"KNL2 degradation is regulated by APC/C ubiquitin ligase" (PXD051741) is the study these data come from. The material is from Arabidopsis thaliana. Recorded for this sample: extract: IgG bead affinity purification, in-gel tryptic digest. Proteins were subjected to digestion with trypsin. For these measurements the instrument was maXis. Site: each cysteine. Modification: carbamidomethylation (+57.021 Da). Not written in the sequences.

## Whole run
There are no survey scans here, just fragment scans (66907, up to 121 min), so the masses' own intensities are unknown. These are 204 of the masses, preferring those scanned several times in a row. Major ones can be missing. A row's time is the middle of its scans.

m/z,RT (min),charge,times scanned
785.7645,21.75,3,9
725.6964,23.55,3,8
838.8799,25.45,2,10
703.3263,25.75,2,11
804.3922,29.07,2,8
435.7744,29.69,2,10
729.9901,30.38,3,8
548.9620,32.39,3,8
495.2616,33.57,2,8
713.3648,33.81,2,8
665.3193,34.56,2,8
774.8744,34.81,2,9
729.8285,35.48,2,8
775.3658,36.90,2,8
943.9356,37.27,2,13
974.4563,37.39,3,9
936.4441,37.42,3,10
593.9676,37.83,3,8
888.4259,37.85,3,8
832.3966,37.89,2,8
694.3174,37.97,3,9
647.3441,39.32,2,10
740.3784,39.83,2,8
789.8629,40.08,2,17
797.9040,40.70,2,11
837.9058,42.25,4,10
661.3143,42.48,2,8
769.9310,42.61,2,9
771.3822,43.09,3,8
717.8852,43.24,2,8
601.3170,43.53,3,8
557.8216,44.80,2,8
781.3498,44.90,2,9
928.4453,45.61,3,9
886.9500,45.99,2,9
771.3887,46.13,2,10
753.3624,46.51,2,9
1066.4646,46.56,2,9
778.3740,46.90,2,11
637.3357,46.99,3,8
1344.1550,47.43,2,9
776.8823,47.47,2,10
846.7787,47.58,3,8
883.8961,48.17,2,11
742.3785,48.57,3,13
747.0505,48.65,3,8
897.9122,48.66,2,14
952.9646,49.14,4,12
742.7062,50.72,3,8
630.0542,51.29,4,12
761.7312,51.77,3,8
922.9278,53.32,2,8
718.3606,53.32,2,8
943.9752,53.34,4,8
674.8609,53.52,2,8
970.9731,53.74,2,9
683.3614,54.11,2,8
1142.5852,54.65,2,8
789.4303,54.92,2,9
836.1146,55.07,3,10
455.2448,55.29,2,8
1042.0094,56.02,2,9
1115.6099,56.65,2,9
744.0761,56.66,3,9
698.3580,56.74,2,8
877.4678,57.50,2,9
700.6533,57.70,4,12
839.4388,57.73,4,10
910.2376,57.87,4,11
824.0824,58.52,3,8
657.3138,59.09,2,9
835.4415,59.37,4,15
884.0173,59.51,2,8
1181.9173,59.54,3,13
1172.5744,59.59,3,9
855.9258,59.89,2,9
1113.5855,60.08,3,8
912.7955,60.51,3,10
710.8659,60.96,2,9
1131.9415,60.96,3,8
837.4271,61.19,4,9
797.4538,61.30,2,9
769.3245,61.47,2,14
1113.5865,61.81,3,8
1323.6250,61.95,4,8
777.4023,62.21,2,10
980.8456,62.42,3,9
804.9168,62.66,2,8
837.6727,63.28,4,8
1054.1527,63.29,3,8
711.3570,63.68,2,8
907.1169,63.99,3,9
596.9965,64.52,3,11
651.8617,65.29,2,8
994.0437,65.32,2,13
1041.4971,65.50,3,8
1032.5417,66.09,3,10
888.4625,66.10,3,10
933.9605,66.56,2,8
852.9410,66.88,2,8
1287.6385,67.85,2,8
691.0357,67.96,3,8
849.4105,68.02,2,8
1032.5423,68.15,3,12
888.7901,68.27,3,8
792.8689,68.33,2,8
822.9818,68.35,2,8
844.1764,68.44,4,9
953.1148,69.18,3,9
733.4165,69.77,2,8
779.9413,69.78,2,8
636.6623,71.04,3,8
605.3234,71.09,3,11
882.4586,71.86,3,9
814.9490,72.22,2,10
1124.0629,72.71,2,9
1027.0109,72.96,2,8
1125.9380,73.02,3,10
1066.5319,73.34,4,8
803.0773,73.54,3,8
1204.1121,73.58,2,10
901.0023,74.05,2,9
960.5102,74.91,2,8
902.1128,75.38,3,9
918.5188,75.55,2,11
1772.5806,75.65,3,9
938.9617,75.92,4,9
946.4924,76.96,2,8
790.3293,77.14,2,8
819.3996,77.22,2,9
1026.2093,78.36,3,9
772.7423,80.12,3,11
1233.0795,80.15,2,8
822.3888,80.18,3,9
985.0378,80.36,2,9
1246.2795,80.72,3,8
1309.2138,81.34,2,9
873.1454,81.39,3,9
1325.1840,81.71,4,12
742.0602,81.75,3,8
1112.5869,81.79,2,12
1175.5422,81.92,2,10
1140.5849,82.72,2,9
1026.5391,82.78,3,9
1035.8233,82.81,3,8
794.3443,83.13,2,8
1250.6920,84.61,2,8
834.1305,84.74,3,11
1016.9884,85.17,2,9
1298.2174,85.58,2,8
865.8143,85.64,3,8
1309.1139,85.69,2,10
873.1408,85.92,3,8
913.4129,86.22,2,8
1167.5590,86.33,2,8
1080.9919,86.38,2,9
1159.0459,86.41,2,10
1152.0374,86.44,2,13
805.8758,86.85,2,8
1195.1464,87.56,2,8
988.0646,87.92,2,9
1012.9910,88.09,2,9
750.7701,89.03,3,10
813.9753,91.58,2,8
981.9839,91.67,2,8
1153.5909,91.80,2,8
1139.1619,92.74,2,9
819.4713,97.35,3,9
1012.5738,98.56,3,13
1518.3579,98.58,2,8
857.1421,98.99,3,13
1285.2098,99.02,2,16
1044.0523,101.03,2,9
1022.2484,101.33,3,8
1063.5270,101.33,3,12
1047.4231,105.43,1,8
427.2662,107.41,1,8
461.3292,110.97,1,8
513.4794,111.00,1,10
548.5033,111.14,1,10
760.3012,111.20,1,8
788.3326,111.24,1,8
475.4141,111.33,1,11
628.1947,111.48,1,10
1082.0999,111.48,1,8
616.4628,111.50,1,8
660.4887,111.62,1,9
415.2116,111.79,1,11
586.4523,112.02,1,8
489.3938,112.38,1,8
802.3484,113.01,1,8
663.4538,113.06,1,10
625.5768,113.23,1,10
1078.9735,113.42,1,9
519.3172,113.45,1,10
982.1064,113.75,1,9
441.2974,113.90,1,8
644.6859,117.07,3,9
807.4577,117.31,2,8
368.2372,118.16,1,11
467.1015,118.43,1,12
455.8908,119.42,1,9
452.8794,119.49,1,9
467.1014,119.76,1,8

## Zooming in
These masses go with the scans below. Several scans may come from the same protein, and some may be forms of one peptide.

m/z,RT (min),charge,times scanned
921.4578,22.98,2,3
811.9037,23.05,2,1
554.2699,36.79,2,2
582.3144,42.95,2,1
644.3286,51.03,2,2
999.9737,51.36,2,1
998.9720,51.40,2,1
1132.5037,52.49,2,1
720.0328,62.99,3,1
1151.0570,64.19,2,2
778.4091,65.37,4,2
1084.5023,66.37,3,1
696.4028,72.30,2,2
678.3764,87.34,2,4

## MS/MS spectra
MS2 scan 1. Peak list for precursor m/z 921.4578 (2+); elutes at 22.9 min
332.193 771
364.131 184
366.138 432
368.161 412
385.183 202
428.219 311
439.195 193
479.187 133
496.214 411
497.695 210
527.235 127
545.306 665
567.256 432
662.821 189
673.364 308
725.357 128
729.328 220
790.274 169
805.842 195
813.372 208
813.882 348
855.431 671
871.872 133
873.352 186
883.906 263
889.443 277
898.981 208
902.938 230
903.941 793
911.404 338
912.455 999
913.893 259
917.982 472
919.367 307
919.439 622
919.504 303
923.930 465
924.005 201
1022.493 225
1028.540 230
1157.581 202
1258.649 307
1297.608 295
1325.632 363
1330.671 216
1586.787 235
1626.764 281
Fragment matches:
m/z 332.193: y3
m/z 368.161: b3-NH3
m/z 385.183: b3
m/z 496.214: b4-NH3
m/z 545.306: y5
m/z 567.256: b5-NH3
m/z 673.364: y6
m/z 912.455: precursor-H2O^2
m/z 1028.540: y9
m/z 1157.581: y10
m/z 1258.649: y11
m/z 1297.608: b11
Proposed peptide: QQQQATENQLQNVGQK
Estimated probability: 90%

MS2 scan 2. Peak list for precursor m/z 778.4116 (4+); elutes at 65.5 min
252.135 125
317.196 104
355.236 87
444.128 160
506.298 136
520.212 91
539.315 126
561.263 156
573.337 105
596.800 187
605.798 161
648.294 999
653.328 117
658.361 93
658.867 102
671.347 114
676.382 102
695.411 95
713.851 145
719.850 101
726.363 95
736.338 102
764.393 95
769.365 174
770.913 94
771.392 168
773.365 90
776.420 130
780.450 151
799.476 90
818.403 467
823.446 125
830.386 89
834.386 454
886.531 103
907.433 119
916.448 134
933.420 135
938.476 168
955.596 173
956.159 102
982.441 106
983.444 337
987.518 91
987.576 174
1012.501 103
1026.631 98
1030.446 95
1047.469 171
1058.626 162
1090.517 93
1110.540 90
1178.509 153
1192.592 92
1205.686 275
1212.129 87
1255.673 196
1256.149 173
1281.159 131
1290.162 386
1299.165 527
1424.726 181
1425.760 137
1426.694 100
Fragment matches: none
Proposed peptide: unknown

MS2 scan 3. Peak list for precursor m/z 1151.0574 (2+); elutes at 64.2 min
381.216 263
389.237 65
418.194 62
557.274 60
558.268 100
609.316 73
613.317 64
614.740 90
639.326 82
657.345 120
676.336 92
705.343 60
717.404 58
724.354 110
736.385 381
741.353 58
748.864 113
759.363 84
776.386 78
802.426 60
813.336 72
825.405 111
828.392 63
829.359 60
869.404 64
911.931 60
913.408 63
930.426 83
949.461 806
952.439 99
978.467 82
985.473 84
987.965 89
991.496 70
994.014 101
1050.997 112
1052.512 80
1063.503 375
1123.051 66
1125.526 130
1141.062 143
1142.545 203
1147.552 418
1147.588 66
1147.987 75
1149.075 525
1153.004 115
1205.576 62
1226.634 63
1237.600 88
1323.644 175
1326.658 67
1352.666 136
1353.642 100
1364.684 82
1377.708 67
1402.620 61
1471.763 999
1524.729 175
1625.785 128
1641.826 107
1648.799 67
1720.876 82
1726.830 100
Fragment matches:
m/z 381.216: y3
m/z 557.274: b6-H2O
m/z 609.316: y5
m/z 676.336: b7
m/z 724.354: y6
m/z 759.363: b8-H2O
m/z 949.461: y8
m/z 978.467: b10
m/z 985.473: y18^2
m/z 1050.997: y19^2
m/z 1063.503: y9
m/z 1125.526: b11
m/z 1142.545: precursor-NH3^2
m/z 1323.644: y11
m/z 1352.666: b13
m/z 1524.729: y13
m/z 1625.785: y14
m/z 1726.830: y15
Proposed peptide: SLMGSVTTSNFLNPQDDLSFK
Estimated probability: 99%

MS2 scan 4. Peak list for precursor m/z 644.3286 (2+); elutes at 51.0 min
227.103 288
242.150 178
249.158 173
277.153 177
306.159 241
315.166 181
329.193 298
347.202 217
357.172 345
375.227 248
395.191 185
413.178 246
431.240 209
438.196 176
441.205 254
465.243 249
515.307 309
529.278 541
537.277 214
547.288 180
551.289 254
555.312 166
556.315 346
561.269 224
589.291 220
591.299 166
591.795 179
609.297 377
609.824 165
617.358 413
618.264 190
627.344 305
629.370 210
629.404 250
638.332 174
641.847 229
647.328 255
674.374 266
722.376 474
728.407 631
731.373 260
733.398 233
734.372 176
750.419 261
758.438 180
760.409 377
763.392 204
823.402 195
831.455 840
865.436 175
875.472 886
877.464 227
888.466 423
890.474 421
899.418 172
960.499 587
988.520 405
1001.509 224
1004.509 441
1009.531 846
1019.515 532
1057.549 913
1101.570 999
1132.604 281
Fragment matches:
m/z 329.193: y3
m/z 413.178: b3
m/z 551.289: y10^2
m/z 556.315: y5
m/z 728.407: y7
m/z 875.472: y8
m/z 1004.509: y9
m/z 1101.570: y10
Proposed peptide: WPEFTANLPGR
Estimated probability: 99%

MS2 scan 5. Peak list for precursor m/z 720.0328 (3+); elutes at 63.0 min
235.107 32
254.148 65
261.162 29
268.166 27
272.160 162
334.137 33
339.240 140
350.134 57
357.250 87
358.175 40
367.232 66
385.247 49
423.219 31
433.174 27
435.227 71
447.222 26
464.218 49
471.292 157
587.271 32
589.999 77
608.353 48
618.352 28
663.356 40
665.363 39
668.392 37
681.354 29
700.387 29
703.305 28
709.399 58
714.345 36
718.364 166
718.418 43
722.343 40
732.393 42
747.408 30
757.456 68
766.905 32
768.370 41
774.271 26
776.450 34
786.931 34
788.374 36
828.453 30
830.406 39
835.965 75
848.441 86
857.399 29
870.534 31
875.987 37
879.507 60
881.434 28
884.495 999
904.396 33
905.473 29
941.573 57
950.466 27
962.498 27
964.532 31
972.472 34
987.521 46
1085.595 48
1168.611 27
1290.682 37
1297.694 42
Fragment matches:
m/z 235.107: b2
m/z 350.134: b3
m/z 714.345: precursor-NH3^3
m/z 766.905: y14^2
m/z 848.441: y15^2
m/z 962.498: y17^2
m/z 987.521: y9
Proposed peptide: FSDIYAVEFVSYGLVHSPK
Estimated probability: 90%

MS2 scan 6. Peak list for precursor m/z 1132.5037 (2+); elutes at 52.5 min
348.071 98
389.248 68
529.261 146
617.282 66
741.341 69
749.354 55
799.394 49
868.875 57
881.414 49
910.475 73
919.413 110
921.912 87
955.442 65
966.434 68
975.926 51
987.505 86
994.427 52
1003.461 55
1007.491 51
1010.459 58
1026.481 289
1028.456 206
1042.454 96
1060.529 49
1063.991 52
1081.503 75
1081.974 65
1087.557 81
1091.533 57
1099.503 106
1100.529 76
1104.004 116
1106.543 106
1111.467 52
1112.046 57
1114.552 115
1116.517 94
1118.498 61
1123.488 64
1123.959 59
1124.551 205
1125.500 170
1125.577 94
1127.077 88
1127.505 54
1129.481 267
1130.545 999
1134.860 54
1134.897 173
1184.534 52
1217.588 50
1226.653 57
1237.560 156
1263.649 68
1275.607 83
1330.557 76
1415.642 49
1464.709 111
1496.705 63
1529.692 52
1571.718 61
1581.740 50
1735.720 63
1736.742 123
Fragment matches:
m/z 529.261: b6
m/z 741.341: b8
m/z 881.414: b10-H2O
m/z 975.926: y18^2
m/z 1010.459: y8
m/z 1028.456: b11
m/z 1123.488: precursor-H2O^2
m/z 1125.500: b12
m/z 1735.720: y15
Proposed peptide: AIESGAPDSAEPEFDSWVDNK
Estimated probability: 90%

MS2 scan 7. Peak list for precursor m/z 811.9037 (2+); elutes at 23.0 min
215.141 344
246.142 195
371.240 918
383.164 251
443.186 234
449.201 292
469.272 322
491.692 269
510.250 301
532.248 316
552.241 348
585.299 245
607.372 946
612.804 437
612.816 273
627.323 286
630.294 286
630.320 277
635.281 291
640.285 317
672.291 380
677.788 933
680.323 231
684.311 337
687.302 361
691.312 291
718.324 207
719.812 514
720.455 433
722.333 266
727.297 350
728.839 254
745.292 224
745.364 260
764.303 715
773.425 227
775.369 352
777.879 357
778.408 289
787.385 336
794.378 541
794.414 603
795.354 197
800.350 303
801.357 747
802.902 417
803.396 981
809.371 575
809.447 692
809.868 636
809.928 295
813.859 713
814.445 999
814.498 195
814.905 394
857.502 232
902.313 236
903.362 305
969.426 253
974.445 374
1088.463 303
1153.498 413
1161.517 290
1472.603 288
Fragment matches:
m/z 371.240: y3
m/z 443.186: b8-H2O^2
m/z 607.372: y5
m/z 720.455: y6
m/z 802.902: precursor-H2O^2
m/z 803.396: precursor-NH3^2
m/z 857.502: y7
m/z 903.362: b8
m/z 1153.498: b10
Proposed peptide: EGSNSYQHLHVPVR
Estimated probability: 90%

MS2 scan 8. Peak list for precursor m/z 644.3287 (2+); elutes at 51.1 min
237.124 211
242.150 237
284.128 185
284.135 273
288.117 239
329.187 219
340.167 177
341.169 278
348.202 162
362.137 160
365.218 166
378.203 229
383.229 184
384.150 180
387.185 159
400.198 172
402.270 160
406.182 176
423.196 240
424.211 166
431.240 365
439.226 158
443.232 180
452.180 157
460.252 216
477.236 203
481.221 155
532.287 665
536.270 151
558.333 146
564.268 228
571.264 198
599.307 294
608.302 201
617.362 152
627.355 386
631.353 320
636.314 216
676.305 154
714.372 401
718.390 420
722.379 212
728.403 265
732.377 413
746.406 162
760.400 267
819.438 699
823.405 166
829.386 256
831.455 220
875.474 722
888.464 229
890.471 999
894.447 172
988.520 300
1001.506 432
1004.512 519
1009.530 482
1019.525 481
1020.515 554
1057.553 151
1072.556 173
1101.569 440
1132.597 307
Same precursor as scan 4 and at about the same time. Shared peaks include scan 4's y3, y7, y8, y9 and y10.
Fragment matches:
m/z 284.135: b2
m/z 329.187: y3
m/z 627.355: y6
m/z 728.403: y7
m/z 875.474: y8
m/z 1004.512: y9
m/z 1101.569: y10
Proposed peptide: WPEFTANLPGR
Estimated probability: 99%

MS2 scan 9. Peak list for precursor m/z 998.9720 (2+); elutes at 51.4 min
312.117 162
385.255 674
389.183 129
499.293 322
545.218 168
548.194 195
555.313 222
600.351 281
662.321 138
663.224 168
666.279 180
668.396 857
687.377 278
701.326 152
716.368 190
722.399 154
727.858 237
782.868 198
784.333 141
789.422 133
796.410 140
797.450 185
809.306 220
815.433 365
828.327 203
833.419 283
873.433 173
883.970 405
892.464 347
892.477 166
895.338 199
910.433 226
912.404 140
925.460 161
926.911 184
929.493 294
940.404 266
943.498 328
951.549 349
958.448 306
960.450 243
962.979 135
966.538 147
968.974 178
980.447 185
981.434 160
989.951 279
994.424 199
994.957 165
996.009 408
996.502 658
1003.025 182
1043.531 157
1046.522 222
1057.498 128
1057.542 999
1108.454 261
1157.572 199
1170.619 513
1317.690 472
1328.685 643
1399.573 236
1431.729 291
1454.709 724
Fragment matches:
m/z 385.255: y3
m/z 499.293: y4
m/z 548.194: b5-H2O
m/z 600.351: y5
m/z 663.224: b6-NH3
m/z 687.377: y6
m/z 716.368: y12^2
m/z 809.306: b7-H2O
m/z 815.433: y7
m/z 833.419: y14^2
m/z 912.404: a8
m/z 940.404: b8
m/z 943.498: y8
m/z 1057.542: y9
m/z 1170.619: y10
m/z 1317.690: y11
m/z 1431.729: y12
Proposed peptide: SDESFNFINQQSTNPLR
Estimated probability: 99%

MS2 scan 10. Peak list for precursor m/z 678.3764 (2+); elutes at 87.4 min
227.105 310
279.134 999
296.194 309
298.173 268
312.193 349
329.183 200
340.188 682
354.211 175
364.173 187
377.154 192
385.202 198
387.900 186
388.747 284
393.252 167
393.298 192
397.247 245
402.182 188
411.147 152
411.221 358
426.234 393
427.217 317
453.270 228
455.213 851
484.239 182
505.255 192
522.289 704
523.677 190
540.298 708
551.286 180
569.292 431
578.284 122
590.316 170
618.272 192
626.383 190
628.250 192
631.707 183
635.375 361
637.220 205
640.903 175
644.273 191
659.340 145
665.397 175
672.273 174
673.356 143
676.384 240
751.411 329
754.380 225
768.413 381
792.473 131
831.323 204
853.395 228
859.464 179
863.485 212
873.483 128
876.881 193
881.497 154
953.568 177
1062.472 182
Fragment matches:
m/z 279.134: y2
m/z 298.173: a3
m/z 427.217: a4
m/z 455.213: b4
m/z 768.413: b7
m/z 863.485: b8-H2O
m/z 881.497: b8
Proposed peptide: DLPEIISLPVPY
Estimated probability: 70%

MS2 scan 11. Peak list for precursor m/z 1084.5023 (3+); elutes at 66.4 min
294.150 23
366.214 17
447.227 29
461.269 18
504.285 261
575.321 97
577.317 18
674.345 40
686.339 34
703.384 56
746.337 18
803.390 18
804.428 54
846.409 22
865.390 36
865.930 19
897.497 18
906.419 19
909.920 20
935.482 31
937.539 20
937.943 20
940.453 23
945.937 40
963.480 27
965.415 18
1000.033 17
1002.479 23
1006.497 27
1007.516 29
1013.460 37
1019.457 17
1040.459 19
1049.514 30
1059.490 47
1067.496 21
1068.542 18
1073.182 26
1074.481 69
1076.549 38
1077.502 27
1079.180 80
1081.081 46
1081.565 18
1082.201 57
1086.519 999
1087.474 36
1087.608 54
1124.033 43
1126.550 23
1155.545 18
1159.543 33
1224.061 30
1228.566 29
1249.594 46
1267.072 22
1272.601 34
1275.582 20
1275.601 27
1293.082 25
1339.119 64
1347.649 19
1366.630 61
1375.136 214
Fragment matches: none
Proposed peptide: unidentified

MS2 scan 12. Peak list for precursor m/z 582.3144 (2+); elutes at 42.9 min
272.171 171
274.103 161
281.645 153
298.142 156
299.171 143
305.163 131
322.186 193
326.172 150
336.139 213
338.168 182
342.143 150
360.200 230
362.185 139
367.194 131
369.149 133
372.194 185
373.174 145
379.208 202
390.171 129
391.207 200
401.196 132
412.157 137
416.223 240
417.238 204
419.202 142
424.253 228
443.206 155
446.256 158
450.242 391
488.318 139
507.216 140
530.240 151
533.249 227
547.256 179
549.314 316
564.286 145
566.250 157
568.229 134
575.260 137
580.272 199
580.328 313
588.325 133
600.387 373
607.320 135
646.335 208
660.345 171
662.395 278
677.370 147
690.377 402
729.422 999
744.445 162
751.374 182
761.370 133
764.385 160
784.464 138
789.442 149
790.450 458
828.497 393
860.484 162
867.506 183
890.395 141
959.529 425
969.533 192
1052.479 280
Fragment matches: none
Proposed peptide: unknown

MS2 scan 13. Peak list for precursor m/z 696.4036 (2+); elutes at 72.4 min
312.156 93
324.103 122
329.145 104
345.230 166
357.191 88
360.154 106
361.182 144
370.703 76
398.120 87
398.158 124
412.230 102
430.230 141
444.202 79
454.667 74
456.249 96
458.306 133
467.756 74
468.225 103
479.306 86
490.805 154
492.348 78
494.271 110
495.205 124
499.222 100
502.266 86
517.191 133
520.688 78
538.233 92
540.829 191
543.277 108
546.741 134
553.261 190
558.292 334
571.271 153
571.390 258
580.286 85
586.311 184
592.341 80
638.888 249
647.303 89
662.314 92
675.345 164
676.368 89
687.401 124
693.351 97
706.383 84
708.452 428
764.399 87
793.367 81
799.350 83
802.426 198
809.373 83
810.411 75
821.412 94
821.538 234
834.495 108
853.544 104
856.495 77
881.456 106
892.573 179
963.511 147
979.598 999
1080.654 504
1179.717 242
Fragment matches:
m/z 312.156: b3
m/z 345.230: y3
m/z 458.306: y4
m/z 467.756: b9^2
m/z 540.829: y10^2
m/z 543.277: a6
m/z 553.261: b6-H2O
m/z 571.271: b6
m/z 571.390: y5
m/z 638.888: y12^2
m/z 687.401: precursor-H2O^2
m/z 708.452: y6
m/z 821.412: b8
m/z 821.538: y7
m/z 892.573: y8
m/z 979.598: y9
m/z 1080.654: y10
m/z 1179.717: y11
Proposed peptide: DPVTSALHIILGR
Estimated probability: 99%

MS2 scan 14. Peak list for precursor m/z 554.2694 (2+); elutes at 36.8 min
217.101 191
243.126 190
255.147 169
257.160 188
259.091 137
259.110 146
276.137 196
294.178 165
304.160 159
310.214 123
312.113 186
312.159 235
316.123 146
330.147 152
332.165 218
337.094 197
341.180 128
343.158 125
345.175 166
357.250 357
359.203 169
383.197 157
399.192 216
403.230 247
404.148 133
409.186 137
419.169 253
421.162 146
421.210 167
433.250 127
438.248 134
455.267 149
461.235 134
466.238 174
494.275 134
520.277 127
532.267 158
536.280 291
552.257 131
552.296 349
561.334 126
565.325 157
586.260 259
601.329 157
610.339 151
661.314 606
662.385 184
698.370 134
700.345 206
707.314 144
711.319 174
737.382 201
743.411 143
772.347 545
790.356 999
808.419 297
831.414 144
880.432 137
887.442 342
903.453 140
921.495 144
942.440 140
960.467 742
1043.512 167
Fragment matches:
m/z 304.160: y2
m/z 403.230: y3
m/z 532.267: y4
m/z 661.314: y5
m/z 772.347: y6-H2O
m/z 790.356: y6
m/z 903.453: y7
m/z 942.440: y8-H2O
m/z 960.467: y8
Proposed peptide: FGIEEEVER
Estimated probability: 50%
Runners-up: FGLEEEVER, probability 50%
The sequence fits with Ile and with Leu.

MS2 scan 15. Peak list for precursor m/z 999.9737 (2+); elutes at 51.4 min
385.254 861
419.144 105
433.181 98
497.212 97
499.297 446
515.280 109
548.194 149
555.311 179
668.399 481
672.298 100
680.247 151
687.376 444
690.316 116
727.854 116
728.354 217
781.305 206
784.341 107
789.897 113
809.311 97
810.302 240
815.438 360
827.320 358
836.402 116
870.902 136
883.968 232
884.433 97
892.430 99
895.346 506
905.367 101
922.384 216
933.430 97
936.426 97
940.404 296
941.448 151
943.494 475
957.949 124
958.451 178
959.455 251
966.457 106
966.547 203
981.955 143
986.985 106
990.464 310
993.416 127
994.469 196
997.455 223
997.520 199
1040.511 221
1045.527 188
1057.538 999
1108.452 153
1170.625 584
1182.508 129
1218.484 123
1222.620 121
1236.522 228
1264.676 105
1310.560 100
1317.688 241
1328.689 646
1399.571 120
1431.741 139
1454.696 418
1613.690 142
Fragment matches:
m/z 385.254: y3
m/z 419.144: b4
m/z 499.297: y4
m/z 548.194: b5-H2O
m/z 680.247: b6
m/z 687.376: y6
m/z 789.897: y13^2
m/z 809.311: b7-H2O
m/z 810.302: b7-NH3
m/z 815.438: y7
m/z 827.320: b7
m/z 922.384: b8-H2O
m/z 940.404: b8
m/z 943.494: y8
m/z 990.464: precursor-NH3^2
m/z 1040.511: y9-NH3
m/z 1057.538: y9
m/z 1170.625: y10
m/z 1182.508: b10
m/z 1310.560: b11
m/z 1317.688: y11
m/z 1431.741: y12
Proposed peptide: SDESFNFINQQSTNPLR at M+2
Estimated probability: 99%

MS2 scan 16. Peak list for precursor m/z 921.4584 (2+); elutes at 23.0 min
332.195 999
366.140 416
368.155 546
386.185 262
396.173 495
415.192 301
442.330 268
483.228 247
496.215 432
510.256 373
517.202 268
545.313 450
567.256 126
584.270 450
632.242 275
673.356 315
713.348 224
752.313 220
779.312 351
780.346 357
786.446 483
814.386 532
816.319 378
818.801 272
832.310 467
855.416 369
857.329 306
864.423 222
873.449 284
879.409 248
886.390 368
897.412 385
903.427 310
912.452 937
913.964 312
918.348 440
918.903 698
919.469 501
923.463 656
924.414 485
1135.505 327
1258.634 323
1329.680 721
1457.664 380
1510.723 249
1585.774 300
The same precursor as scan 1 and at about the same time. Recurring here: that scan's y3, y5, y6 and y11.
Fragment matches:
m/z 332.195: y3
m/z 368.155: b3-NH3
m/z 496.215: b4-NH3
m/z 545.313: y5
m/z 567.256: b5-NH3
m/z 584.270: b5
m/z 673.356: y6
m/z 786.446: y7
m/z 912.452: precursor-H2O^2
m/z 1258.634: y11
m/z 1329.680: y12
m/z 1510.723: b13
m/z 1585.774: y14
Proposed peptide: QQQQATENQLQNVGQK
Estimated probability: 90%

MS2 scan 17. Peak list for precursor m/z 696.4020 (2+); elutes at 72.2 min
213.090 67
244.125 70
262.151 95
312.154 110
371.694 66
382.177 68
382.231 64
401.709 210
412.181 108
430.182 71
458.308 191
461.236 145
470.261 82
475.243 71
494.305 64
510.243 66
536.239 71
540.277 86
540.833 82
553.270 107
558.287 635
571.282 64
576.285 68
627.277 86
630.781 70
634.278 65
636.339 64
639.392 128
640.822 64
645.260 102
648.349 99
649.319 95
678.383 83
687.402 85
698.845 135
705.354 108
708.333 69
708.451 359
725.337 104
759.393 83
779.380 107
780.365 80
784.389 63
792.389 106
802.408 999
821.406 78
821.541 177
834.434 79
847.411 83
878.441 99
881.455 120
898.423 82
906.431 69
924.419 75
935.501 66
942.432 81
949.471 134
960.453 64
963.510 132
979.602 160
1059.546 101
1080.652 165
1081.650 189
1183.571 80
Same precursor as scan 13 and at about the same time. The peaks in common include scan 13's b6, b8, y4, y6, y7, y9, y10 and y10^2.
Fragment matches:
m/z 213.090: b2
m/z 312.154: b3
m/z 458.308: y4
m/z 540.833: y10^2
m/z 553.270: b6-H2O
m/z 571.282: b6
m/z 687.402: precursor-H2O^2
m/z 708.451: y6
m/z 821.406: b8
m/z 821.541: y7
m/z 979.602: y9
m/z 1080.652: y10
m/z 1081.650: y10 iso1
Proposed peptide: DPVTSALHIILGR
Estimated probability: 99%

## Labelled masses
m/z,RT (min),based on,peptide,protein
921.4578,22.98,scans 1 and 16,QQQQATENQLQNVGQK,HSFA1B
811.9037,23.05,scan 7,EGSNSYQHLHVPVR,AMSH3
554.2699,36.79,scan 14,FGIEEEVER (I or L uncertain),HSFA1B (or a close relative)
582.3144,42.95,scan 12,not assigned,-
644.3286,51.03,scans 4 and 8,WPEFTANLPGR,TDP1
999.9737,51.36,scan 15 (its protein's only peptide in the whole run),SDESFNFINQQSTNPLR at M+2,ESD4 (rests on one peptide)
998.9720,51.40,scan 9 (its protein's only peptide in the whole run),SDESFNFINQQSTNPLR,ESD4 (rests on one peptide)
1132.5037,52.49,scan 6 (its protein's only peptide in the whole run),AIESGAPDSAEPEFDSWVDNK,tRNA pseudouridine(55) synthase (Q9LY83) (rests on one peptide)
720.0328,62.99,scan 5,FSDIYAVEFVSYGLVHSPK,CERK
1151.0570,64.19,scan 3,SLMGSVTTSNFLNPQDDLSFK,TOC75-3
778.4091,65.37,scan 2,not assigned,-
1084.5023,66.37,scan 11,not assigned,-
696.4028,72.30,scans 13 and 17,DPVTSALHIILGR,CERK
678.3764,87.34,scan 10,DLPEIISLPVPY (uncertain),"TDP1, if the peptide is right"

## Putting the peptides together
- Scans 1, 14 and 16: 2 peptides of Heat stress transcription factor A-1b (HSFA1B, O81821). These scans cover residues 145-153 and 170-185 of its 481 residues. 1 of the peptides could also come from a close relative.
- Scans 5, 13 and 17: 2 peptides of Ceramide kinase (CERK, Q6USK2). These scans cover residues 73-91 and 342-354 of its 608 residues.